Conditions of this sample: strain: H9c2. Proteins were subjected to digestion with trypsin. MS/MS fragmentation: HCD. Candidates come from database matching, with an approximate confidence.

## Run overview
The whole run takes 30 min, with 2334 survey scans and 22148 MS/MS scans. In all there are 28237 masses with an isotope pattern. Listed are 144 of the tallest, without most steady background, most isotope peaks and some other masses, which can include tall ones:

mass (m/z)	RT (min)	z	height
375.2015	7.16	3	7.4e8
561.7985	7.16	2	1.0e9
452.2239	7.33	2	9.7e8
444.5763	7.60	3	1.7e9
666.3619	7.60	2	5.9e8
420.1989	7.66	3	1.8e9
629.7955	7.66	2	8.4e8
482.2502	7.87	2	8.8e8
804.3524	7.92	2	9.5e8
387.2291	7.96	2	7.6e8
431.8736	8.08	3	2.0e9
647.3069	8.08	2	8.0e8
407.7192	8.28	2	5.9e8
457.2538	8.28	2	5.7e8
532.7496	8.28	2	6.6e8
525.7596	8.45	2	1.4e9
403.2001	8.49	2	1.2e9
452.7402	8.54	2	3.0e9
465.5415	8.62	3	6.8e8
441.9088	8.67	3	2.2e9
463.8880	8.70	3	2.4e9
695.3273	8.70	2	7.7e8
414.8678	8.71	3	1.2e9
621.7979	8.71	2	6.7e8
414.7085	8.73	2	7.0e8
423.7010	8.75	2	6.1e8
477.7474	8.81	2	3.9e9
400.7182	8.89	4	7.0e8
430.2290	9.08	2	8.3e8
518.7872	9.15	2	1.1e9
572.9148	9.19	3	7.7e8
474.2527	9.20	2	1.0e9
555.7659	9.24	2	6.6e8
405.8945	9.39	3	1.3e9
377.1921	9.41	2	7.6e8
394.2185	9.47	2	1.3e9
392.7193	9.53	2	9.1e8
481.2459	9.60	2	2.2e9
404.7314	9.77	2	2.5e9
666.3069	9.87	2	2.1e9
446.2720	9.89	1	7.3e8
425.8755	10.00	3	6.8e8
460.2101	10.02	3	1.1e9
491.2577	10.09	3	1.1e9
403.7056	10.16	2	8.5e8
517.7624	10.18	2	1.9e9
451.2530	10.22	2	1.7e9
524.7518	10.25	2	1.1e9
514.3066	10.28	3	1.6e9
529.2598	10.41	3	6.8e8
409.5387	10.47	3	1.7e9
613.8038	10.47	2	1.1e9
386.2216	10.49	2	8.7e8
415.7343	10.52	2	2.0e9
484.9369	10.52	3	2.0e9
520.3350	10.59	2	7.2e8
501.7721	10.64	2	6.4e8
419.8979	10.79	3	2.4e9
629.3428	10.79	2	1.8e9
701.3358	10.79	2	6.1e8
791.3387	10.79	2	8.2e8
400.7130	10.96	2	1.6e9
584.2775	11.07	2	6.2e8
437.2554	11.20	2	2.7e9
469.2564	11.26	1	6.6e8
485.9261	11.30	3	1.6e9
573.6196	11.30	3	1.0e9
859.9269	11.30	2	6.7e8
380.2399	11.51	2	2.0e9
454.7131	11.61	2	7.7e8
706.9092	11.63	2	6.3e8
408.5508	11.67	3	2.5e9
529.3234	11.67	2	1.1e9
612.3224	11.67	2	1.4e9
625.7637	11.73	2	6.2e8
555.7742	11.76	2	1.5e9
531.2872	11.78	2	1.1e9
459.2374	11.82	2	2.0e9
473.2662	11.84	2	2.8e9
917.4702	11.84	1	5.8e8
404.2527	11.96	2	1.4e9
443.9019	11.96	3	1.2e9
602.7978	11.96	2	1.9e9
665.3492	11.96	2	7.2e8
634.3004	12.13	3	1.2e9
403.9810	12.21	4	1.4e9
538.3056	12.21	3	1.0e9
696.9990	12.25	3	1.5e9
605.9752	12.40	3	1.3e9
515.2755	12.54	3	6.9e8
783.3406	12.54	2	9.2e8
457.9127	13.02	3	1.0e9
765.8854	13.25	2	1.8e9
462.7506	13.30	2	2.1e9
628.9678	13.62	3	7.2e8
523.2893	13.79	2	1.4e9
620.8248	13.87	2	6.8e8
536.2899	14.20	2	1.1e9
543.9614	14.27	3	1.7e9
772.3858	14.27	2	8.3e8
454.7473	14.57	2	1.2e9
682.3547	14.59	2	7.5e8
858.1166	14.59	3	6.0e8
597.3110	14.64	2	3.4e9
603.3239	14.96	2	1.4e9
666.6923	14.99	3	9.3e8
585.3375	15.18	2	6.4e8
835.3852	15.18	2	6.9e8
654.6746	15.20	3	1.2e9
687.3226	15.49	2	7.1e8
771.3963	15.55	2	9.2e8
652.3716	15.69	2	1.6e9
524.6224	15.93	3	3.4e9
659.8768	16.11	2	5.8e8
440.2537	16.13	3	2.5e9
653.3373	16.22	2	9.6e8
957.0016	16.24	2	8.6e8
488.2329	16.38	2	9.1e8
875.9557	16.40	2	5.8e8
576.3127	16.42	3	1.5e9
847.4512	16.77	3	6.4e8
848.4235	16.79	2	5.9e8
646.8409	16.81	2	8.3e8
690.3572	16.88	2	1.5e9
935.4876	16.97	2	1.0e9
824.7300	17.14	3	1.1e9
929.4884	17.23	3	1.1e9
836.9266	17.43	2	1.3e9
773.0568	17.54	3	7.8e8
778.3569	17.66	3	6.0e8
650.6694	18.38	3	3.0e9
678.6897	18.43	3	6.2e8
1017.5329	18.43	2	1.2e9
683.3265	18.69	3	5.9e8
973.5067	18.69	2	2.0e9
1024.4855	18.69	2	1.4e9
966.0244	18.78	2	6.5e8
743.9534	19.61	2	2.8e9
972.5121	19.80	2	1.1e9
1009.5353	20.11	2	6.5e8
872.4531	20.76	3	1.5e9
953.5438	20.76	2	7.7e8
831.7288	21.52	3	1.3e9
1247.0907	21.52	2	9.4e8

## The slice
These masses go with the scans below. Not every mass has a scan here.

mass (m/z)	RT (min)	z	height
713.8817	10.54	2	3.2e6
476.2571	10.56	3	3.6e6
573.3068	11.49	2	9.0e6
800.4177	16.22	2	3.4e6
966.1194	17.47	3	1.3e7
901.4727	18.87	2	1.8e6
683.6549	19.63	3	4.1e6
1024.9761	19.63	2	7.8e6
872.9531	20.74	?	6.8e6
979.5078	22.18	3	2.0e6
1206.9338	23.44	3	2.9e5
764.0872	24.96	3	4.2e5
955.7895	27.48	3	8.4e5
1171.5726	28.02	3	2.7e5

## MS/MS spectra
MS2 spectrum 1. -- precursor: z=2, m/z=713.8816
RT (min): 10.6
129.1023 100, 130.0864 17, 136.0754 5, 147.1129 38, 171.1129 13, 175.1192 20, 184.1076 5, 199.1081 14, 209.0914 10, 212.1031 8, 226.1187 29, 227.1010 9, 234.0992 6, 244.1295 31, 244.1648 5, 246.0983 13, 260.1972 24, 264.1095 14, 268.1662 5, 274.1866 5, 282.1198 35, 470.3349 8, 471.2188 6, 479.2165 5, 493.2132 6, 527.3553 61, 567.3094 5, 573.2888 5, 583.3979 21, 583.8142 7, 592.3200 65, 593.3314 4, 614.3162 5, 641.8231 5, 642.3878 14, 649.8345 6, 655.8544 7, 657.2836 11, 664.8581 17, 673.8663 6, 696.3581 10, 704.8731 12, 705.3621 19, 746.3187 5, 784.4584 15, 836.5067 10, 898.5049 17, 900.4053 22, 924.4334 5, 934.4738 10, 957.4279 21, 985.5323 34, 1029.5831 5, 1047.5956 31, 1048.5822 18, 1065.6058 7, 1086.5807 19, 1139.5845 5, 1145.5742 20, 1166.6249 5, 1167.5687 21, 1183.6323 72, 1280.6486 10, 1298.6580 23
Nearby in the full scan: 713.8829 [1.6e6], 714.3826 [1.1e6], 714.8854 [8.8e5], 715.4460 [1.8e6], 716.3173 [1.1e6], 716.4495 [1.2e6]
Top candidate: KDPTSNAADGPLLK
Est. probability: 99%
Other contenders: n/a
Explained peaks: y1-H2O+ at 129.10 | y12+ at 1183.63 | y12++ at 592.32 | y5+ at 527.36 | y1+ at 147.11 | y10+ at 985.53 | b2+ at 244.13 | b2-H2O+ at 226.12 | y2+ at 260.20 | y13+ at 1298.66 | b9+ at 900.41 | b10+ at 957.43 | b12+ at 1167.57 | prec-NH3++ at 705.36 | y11+ at 1086.58 | y1-NH3+ at 130.09 | y9+ at 898.50 | y8+ at 784.46 | y6+ at 642.39 | int PT at 199.11 | int PT-CO at 171.11 | prec-H2O++ at 704.87 | b13+ at 1280.65 | b2-NH3+ at 227.10 | y4+ at 470.33 | int PTSNA at 471.22 | y13++ at 649.83 | int GPL at 268.17 | b10++ at 479.22

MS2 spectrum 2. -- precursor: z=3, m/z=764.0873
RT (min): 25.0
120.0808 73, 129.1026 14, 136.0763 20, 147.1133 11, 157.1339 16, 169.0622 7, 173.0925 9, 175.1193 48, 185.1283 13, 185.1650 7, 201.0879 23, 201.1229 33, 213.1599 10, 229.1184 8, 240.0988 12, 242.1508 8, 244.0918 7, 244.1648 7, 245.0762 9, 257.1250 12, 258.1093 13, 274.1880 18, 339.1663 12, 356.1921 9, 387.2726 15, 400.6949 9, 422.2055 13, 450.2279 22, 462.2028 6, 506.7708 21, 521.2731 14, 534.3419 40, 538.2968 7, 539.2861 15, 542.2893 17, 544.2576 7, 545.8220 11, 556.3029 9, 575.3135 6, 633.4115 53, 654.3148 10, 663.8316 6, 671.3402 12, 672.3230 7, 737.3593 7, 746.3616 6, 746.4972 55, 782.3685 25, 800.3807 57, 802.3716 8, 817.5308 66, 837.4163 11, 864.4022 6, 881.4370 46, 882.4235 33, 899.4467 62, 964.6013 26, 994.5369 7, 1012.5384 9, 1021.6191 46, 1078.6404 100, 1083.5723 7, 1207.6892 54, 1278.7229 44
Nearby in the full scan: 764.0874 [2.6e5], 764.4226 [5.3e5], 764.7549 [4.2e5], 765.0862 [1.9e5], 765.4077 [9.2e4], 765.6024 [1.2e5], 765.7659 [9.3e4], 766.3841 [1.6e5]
Top candidate: QQVTVDEVLAEGGFALVFLVR
Est. probability: 50%
Other contenders: QQVTVDEVLAEGGFAIVFLVR (50%)
Explained peaks (top candidate): y10+ at 1078.64 | immonium F at 120.08 | y7+ at 817.53 | b8+ at 899.45 | b7+ at 800.38 | y6+ at 746.50 | y11+ at 1207.69 | y5+ at 633.41 | y1+ at 175.12 | y9+ at 1021.62 | b8-H2O+ at 881.44 | y12+ at 1278.72 | y4+ at 534.34 | int VT at 201.12 | b8-NH3+ at 882.42 | y8+ at 964.60 | b7-H2O+ at 782.37 | int AE at 201.09 | y2+ at 274.19 | int LA-CO at 157.13 | b5-NH3+ at 539.29 | y3+ at 387.27 | int LA at 185.13 | int AEG at 258.11 | b2+ at 257.13 | b2-NH3+ at 240.10 | b3-NH3+ at 339.17 | b6+ at 671.34 | b6-NH3+ at 654.31 | int VL at 213.16 | int AE-CO at 173.09 | b3+ at 356.19 | int DE at 245.08 | b9+ at 1012.54 | int EV at 229.12 | int VL-CO at 185.17 | int EGG at 244.09 | b5-H2O+ at 538.30 | b10+ at 1083.57

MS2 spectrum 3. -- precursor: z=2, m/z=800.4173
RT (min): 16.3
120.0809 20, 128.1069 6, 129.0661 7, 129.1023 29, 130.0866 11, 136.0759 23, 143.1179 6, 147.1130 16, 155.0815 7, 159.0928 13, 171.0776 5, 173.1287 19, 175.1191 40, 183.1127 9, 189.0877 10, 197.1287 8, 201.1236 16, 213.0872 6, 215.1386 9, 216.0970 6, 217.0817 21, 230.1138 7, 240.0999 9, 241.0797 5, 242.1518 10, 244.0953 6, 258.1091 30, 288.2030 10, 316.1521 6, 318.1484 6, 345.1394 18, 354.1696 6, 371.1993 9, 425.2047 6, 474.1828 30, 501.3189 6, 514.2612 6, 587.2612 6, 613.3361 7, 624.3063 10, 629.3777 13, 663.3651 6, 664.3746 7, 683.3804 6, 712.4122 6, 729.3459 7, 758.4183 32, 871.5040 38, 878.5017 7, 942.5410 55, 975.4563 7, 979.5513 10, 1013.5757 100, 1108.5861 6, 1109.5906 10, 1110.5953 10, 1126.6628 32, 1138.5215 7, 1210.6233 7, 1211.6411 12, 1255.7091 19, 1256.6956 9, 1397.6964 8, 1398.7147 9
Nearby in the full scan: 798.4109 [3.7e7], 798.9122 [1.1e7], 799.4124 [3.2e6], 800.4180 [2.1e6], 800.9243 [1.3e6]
Top candidate: SEQEIAALEQNVIR
Est. probability: 99%
Other contenders: n/a
Explained peaks: y9+ at 1013.58 | y8+ at 942.54 | y1+ at 175.12 | y7+ at 871.50 | y6+ at 758.42 | y10+ at 1126.66 | b4+ at 474.18 | int EQ at 258.11 | b2+ at 217.08 | y11+ at 1255.71 | b3+ at 345.14 | y5+ at 629.38 | a2+ at 189.09 | y2+ at 288.20 | int EQ-H2O at 240.10 | b7+ at 729.35 | int EQ-CO at 230.11 | b5+ at 587.26 | y12-H2O++ at 683.38 | y4+ at 501.32

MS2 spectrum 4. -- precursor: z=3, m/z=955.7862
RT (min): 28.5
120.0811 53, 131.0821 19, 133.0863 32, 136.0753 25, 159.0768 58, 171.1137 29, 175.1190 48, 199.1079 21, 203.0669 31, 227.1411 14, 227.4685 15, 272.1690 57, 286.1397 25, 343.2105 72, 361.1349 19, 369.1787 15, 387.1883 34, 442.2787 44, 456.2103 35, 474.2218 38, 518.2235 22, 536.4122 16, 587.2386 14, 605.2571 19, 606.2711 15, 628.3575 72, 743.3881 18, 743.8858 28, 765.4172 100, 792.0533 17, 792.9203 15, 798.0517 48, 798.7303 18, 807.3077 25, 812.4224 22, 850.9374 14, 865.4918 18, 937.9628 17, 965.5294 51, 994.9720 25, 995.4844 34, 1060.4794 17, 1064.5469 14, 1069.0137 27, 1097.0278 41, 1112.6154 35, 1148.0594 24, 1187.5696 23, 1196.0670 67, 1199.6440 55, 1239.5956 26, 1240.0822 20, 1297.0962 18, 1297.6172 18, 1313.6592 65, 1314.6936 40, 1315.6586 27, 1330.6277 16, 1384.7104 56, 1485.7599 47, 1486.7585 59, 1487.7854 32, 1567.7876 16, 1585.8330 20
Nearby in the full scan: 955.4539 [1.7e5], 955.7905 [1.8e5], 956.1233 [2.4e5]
Top candidate: TGLDSPTGFDSSDVTANSFTVHWVAPR isolated at M+1
Est. probability: 80%
Other contenders: n/a
Explained peaks: y6+ at 765.42 | y3+ at 343.21 | y5+ at 628.36 | y22++ at 1196.07 | y11+ at 1313.66 | y13+ M+1 at 1486.76 | b2+ at 159.08 | y2+ at 272.17 | y12+ at 1384.71 | y10+ at 1199.64 | immonium F at 120.08 | y8+ at 965.53 | y1+ at 175.12 | y13+ at 1485.76 | y4+ at 442.28 | y20++ at 1097.03 | b5+ at 474.22 | b5-H2O+ at 456.21 | y9+ at 1112.62 | b4+ at 387.19 | int DS at 203.07 | int GL at 171.11 | y13++ M+1 at 743.89 | y23++ at 1239.60 | int GLD at 286.14 | y18++ at 994.97 | y22-NH3++ at 1187.57 | int PTGFD at 518.22 | int PT at 199.11 | a2+ at 131.08 | int PTGFDS at 605.26 | y13++ at 743.39 | b25++ at 1297.10 | b11-H2O+ at 1060.48 | y14-NH3+ at 1567.79 | b4-H2O+ at 369.18 | y14++ at 792.92

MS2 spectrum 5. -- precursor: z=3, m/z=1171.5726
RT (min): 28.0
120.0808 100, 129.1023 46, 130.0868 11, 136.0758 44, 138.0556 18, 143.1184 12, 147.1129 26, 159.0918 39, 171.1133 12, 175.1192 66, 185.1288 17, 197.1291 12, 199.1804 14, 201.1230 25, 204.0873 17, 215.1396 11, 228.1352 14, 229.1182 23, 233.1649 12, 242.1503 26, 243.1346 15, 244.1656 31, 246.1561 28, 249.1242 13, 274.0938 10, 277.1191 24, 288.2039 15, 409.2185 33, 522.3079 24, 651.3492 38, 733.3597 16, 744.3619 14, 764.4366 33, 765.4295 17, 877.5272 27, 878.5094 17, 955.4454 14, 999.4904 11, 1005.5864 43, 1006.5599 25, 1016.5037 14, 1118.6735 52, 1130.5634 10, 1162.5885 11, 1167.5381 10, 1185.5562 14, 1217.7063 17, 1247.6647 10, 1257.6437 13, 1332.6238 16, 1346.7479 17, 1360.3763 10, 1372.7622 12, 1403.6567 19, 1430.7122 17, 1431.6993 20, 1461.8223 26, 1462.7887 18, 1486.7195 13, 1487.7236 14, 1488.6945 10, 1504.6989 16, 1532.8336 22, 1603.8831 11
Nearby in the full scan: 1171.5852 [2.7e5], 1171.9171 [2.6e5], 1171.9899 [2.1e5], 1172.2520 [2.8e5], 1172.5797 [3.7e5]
Top candidate: EFLWQEGHSAFATFEEAADEVLQILELYAR
Est. probability: 99%
Other contenders: n/a
Explained peaks: immonium F at 120.08 | y1+ at 175.12 | y9+ at 1118.67 | immonium Y at 136.08 | y8+ at 1005.59 | immonium W at 159.09 | y5+ at 651.35 | y3+ at 409.22 | y6+ at 764.44 | y2+ at 246.16 | y7+ at 877.53 | y12+ at 1461.82 | int LQ at 242.15 | int EV-CO at 201.12 | b2+ at 277.12 | y4+ at 522.31 | int EV at 229.12 | y13+ at 1532.83 | b25++ at 1431.70 | b12+ at 1403.66 | y11+ at 1346.75 | y10+ at 1217.71 | b13+ at 1504.70 | b11+ at 1332.62 | int LE at 243.13 | b10+ at 1185.56 | b26-NH3++ at 1487.72 | b16++ at 955.45 | a2+ at 249.12 | int LE-CO at 215.14 | y14+ at 1603.88 | b10-H2O+ at 1167.54

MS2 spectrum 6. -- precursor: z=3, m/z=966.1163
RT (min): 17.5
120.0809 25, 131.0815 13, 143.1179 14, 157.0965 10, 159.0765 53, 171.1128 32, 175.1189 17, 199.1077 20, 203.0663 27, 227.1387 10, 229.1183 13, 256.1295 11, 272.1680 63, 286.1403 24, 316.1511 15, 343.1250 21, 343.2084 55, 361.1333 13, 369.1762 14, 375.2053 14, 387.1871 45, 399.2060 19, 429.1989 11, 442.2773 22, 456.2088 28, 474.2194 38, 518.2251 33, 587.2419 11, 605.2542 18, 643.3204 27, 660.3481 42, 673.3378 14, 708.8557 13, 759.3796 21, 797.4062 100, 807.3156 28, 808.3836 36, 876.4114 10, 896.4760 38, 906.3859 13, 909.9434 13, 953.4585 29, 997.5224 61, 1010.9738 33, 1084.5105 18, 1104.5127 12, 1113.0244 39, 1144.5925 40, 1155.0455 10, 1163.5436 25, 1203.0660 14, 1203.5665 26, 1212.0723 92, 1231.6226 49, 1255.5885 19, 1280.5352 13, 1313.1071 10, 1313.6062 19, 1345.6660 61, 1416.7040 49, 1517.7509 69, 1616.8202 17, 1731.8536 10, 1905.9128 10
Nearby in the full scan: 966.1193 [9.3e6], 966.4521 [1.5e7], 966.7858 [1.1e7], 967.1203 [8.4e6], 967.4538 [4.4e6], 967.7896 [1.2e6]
Top candidate: TGLDSPTGFDSSDVTANSFTVHW(+31.99)VAPR
Est. probability: 90%
Other contenders: n/a
Explained peaks: y6+ at 797.41 | y22++ at 1212.07 | y13+ at 1517.75 | y8+ at 997.52 | y11+ at 1345.67 | y3+ at 343.21 | b2+ at 159.08 | y12+ at 1416.70 | y10+ at 1231.62 | b4+ at 387.19 | y5+ at 660.35 | y9+ at 1144.59 | y20++ at 1113.02 | b5+ at 474.22 | y7+ at 896.48 | y18++ at 1010.97 | int PTGFD at 518.23 | int GL at 171.11 | y17++ at 953.46 | b5-H2O+ at 456.21 | y5-NH3+ at 643.32 | int DS at 203.07 | y22-H2O++ M+1 at 1203.57 | immonium F at 120.08 | y21++ at 1163.54 | int GLD at 286.14 | y4+ at 442.28 | y13++ at 759.38 | int PT at 199.11 | y23++ at 1255.59 | y6++ at 399.21 | int PTGFDS at 605.25 | y19++ at 1084.51 | y14+ at 1616.82 | y1+ at 175.12 | int LDS at 316.15 | b4-H2O+ at 369.18 | y22-H2O++ at 1203.07 | int GL-CO at 143.12 | y11++ at 673.34 | int LD at 229.12 | a2+ at 131.08 | y16++ at 909.94 | b13+ at 1280.54 | y12++ at 708.86 | y20-NH3++ at 1104.51 | int PTG at 256.13 | b9+ at 876.41 | y15+ at 1731.85 | y17+ at 1905.91

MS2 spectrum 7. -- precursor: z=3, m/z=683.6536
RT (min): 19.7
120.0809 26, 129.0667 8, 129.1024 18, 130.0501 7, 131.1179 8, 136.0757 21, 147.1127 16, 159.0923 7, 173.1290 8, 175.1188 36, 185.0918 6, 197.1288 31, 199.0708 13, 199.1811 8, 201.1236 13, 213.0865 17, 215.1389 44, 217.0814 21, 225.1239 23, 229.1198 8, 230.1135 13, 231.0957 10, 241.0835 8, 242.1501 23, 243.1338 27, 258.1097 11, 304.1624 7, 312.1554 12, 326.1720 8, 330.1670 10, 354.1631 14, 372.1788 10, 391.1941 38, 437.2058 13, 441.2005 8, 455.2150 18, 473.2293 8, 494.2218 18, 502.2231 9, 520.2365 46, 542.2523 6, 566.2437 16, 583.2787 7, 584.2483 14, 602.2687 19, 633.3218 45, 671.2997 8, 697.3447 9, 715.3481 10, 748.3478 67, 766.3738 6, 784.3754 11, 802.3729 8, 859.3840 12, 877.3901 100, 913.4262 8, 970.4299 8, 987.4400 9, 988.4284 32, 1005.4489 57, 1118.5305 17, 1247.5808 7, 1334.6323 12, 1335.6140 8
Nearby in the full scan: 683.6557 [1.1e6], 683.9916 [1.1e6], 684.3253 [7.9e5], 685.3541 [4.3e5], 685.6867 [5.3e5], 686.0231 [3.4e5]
Top candidate: ELETQ(+0.98)ISELQEDLESER
Est. probability: 99%
Other contenders: n/a
Explained peaks: y7+ at 877.39 | y6+ at 748.35 | y8+ at 1005.45 | y4+ at 520.24 | y5+ at 633.32 | a2+ at 215.14 | y3+ at 391.19 | y1+ at 175.12 | y8-NH3+ at 988.43 | b2+ at 243.13 | int LQ at 242.15 | b2-H2O+ at 225.12 | int SE at 217.08 | b5+ at 602.27 | y8-H2O++ at 494.22 | b4-H2O+ at 455.22 | int ET-H2O at 213.09 | y9+ at 1118.53 | b3-H2O+ at 354.16 | int IS at 201.12 | int SE-H2O at 199.07 | int QE-CO at 230.11 | int Q(+0.98)IS-H2O at 312.16 | y7-H2O+ at 859.38 | b7-H2O+ at 784.38 | int QE at 258.11 | b6+ at 715.35 | int ET at 231.10 | int Q(+0.98)IS at 330.17 | b3+ at 372.18 | b6-H2O+ at 697.34 | y4-H2O+ at 502.22 | y8-H2O+ at 987.44 | b4+ at 473.23 | b7+ at 802.37 | int IS-CO at 173.13 | b8-H2O+ at 913.43 | int DL at 229.12 | y2+ at 304.16 | y10+ at 1247.58

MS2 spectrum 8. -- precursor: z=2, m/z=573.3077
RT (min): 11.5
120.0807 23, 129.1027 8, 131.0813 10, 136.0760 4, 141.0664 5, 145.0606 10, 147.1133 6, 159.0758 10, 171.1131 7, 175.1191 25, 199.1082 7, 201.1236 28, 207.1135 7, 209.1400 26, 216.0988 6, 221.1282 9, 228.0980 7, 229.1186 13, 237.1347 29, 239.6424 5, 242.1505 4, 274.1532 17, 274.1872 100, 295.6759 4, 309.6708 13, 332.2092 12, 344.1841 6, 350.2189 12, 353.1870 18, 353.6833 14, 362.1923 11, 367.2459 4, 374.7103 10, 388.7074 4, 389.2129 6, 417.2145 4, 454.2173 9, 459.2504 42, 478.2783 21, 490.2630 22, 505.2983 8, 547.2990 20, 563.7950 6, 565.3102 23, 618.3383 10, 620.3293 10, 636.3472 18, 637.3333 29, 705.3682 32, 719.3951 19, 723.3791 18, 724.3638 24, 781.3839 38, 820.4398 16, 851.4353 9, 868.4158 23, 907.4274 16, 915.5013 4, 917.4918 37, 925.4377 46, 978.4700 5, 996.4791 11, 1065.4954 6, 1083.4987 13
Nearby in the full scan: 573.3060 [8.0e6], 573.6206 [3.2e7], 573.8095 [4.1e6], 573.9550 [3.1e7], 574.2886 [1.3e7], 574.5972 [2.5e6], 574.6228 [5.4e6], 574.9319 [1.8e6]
Top candidate: VEPTVDTSGIK
Est. probability: 99%
Other contenders: n/a
Explained peaks: y9++ at 459.25 | y9+ at 917.49 | a2+ at 201.12 | b9-H2O+ at 868.42 | y7+ at 719.40 | y8+ at 820.44 | b2+ at 229.12 | y6+ at 620.33 | y1-H2O+ at 129.10 | y5+ at 505.30 | y1+ at 147.11
Another precursor seems to contribute: HVLQSASAGSGSFTDVR [z=3] - y1+ at 175.12 | b2+ at 237.13 | y2+ at 274.19 | b3+ at 350.22 | y3+ at 389.21 | b4+ at 478.28 | y4+ at 490.26 | b5+ at 565.31 | b6+ at 636.35 | y5+ at 637.33 | b7+ at 723.38 | y6+ at 724.36 | y7+ at 781.38 | b9+ at 851.44 | y9+ at 925.44 | y10+ at 996.48

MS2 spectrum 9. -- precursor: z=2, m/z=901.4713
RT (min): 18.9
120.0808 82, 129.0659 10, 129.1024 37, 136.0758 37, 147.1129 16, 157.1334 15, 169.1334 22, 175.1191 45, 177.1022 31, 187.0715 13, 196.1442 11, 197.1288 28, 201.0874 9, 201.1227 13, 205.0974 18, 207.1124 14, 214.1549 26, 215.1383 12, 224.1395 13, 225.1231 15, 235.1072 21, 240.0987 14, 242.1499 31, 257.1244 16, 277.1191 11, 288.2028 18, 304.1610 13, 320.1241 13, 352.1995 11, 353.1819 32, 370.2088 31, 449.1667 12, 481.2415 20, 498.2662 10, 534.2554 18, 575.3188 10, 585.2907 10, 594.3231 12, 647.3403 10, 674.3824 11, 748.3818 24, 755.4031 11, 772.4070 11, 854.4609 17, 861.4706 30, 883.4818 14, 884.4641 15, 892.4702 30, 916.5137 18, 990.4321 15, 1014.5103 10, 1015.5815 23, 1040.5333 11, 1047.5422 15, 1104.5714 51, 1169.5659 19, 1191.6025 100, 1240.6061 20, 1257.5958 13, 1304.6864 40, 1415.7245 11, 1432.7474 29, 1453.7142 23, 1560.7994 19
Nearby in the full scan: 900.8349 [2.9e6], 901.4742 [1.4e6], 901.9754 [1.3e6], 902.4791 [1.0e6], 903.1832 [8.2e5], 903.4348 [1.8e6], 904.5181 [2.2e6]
Top candidate: QLQQLSGWLTLTEER
Est. probability: 99%
Other contenders: n/a
Explained peaks: y10+ at 1191.60 | y9+ at 1104.57 | y1+ at 175.12 | y11+ at 1304.69 | b3-NH3+ at 353.18 | b3+ at 370.21 | b2+ at 242.15 | prec-H2O++ at 892.47 | y7+ at 861.47 | y12+ at 1432.75 | int LT-H2O at 197.13 | a2+ at 214.15 | y6+ at 748.38 | b4-NH3+ at 481.24 | y13+ at 1560.80 | y4+ at 534.26 | int QQ at 257.12 | y8+ at 1047.54 | b2-NH3+ at 225.12 | y2+ at 304.16 | int LS at 201.12 | b2-H2O+ at 224.14 | b5-NH3+ at 594.32 | int LT at 215.14 | b7+ at 755.40 | y12-NH3+ at 1415.72 | b3-H2O+ at 352.20 | y5+ at 647.34 | b4+ at 498.27

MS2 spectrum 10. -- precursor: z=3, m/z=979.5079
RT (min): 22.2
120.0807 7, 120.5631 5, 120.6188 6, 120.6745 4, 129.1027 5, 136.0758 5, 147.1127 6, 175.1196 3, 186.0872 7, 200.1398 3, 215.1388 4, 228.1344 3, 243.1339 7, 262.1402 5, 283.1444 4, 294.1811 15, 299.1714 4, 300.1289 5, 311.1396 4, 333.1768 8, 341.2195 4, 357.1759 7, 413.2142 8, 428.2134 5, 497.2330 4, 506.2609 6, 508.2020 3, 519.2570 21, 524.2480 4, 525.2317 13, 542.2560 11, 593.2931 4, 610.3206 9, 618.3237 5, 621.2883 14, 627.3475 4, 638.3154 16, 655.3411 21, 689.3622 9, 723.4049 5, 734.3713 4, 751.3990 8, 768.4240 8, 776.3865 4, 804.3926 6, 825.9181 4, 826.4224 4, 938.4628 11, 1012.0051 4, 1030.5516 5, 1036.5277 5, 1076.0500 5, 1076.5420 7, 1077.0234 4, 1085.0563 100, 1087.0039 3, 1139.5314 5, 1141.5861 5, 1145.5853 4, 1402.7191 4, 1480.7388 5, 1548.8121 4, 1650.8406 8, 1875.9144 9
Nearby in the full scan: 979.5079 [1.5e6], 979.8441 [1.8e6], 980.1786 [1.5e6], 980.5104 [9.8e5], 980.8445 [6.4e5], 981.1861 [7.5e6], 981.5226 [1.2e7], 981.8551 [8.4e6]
Top candidate: IENANLIPPVPDDKFQDLLDAVWADK
Est. probability: 99%
Other contenders: n/a
Explained peaks: y19++ at 1085.06 | b6+ at 655.34 | y4+ at 519.26 | b6-NH3+ at 638.32 | int PPV at 294.18 | int PPVPDD at 621.29 | b5-NH3+ at 525.23 | y16++ at 938.46 | b5+ at 542.26 | y16+ at 1875.91 | y6+ at 689.36 | b7-NH3+ at 751.40 | y3+ at 333.18 | int NANL at 413.21 | b7+ at 768.42 | immonium F at 120.08 | b3+ at 357.18 | y19-NH3++ at 1076.54 | int NA at 186.09 | b2+ at 243.13 | y1+ at 147.11 | y7+ at 804.39 | int PPVPD at 506.26 | y2+ at 262.14 | y9+ at 1030.55 | y5+ at 618.32 | y20++ at 1141.59 | y18++ at 1036.53 | y19-H2O++ at 1076.05 | y1-H2O+ at 129.10 | b4+ at 428.21 | int NAN at 300.13 | b5-H2O+ at 524.25 | a6+ at 627.35 | y13+ at 1548.81 | a2+ at 215.14 | int ANL at 299.17 | y10+ at 1145.59 | int NLI at 341.22 | int NL at 228.13 | int NL-CO at 200.14

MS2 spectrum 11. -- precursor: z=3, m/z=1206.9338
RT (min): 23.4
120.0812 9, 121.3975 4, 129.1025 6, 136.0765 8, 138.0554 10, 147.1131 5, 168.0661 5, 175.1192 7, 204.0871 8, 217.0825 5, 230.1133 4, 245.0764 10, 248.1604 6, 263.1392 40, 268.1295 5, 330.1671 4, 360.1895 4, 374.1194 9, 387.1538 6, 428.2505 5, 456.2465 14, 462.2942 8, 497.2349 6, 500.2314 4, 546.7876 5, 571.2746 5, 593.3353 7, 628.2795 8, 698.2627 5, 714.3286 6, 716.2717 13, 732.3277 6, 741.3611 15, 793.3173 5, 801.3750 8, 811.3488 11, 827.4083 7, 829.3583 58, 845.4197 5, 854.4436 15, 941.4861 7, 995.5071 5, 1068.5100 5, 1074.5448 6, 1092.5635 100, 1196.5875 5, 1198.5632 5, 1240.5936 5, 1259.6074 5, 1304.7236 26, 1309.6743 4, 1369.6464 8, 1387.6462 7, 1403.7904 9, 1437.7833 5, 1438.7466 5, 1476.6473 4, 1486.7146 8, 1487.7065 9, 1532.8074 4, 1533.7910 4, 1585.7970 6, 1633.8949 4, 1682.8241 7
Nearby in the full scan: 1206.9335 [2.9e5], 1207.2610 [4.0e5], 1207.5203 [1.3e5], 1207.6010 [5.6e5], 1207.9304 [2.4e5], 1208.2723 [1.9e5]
Top candidate: DEEPSTGIPAAQEMLLSSETEVVLPSDSIMTLTK
Est. probability: 90%
Other contenders: n/a
Explained peaks: y10+ at 1092.56 | b8+ at 829.36 | y12+ at 1304.72 | int PSTGI at 456.25 | b7+ at 716.27 | b8-H2O+ at 811.35 | b2+ at 245.08 | b3+ at 374.12 | y13+ at 1403.79 | y4+ at 462.29 | int PAAQEM at 628.28 | b16+ at 1682.82 | y5+ at 593.34 | y1-H2O+ at 129.10 | int PSDS at 387.15 | int PAAQE at 497.23 | y10-H2O+ at 1074.54 | y2+ at 248.16 | y10++ at 546.79 | y9+ at 995.51 | a2+ at 217.08 | b7-H2O+ at 698.26 | y1+ at 147.11 | y14+ at 1532.81 | y15+ at 1633.89 | int TEV at 330.17

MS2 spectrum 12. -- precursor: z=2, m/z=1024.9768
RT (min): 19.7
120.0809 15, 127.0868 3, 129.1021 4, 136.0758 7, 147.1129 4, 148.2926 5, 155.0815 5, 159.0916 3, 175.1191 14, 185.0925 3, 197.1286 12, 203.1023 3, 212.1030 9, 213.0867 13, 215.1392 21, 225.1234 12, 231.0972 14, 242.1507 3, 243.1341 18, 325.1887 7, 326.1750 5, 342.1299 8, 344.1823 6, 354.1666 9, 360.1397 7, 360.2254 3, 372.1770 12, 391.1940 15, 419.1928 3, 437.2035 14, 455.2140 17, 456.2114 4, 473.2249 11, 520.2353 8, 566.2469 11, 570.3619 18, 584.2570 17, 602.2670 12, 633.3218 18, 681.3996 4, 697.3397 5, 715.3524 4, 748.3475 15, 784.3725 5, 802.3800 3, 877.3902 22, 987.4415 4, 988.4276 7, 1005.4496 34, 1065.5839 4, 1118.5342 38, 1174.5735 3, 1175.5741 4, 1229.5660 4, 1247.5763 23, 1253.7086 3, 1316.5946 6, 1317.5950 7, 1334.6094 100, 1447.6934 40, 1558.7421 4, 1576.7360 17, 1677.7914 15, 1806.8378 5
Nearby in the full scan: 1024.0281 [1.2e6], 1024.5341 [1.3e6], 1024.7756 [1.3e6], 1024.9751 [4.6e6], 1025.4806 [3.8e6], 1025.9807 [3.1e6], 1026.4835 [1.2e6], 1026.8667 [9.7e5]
The same neutral mass as scan 7, in a different charge state and at about the same time. The peaks in common include scan 7's y3+, y4+, y5+, y6+, y7+, y8+, y9+ and y10+.
Top candidate: ELETQ(+0.98)ISELQEDLESER
Est. probability: 99%
Other contenders: n/a
Explained peaks: y11+ at 1334.61 | y12+ at 1447.69 | y9+ at 1118.53 | y8+ at 1005.45 | y10+ at 1247.58 | y7+ at 877.39 | a2+ at 215.14 | y5+ at 633.32 | b2+ at 243.13 | b4-H2O+ at 455.21 | y13+ at 1576.74 | b5-H2O+ at 584.26 | y6+ at 748.35 | y14+ at 1677.79 | y3+ at 391.19 | int ET at 231.10 | y1+ at 175.12 | int ET-H2O at 213.09 | b2-H2O+ at 225.12 | b5+ at 602.27 | b3+ at 372.18 | b4+ at 473.22 | b3-H2O+ at 354.17 | int ETQ(+0.98)-H2O at 342.13 | y4+ at 520.24 | int ETQ(+0.98) at 360.14 | y8-NH3+ at 988.43 | y11-H2O+ M+1 at 1317.60 | a3+ at 344.18 | y11-H2O+ at 1316.59 | b6-H2O+ at 697.34 | b7-H2O+ at 784.37 | y15+ at 1806.84 | b6+ at 715.35 | y8-H2O+ at 987.44 | y10-H2O+ at 1229.57 | int ET-CO at 203.10 | b7+ at 802.38 | int LQ at 242.15

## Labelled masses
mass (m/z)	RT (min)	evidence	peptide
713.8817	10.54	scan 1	KDPTSNAADGPLLK
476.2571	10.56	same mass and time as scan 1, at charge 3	KDPTSNAADGPLLK
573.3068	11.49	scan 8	VEPTVDTSGIK
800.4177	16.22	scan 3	SEQEIAALEQNVIR
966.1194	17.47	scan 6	TGLDSPTGFDSSDVTANSFTVHW(+31.99)VAPR
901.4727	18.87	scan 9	QLQQLSGWLTLTEER
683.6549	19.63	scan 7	ELETQ(+0.98)ISELQEDLESER
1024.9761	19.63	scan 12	ELETQ(+0.98)ISELQEDLESER
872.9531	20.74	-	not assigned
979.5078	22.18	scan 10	IENANLIPPVPDDKFQDLLDAVWADK
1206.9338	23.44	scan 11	DEEPSTGIPAAQEMLLSSETEVVLPSDSIMTLTK
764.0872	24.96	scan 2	QQVTVDEVLAEGGFALVFLVR (I or L uncertain)
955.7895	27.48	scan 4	TGLDSPTGFDSSDVTANSFTVHWVAPR isolated at M+1 (uncertain)
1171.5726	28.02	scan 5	EFLWQEGHSAFATFEEAADEVLQILELYAR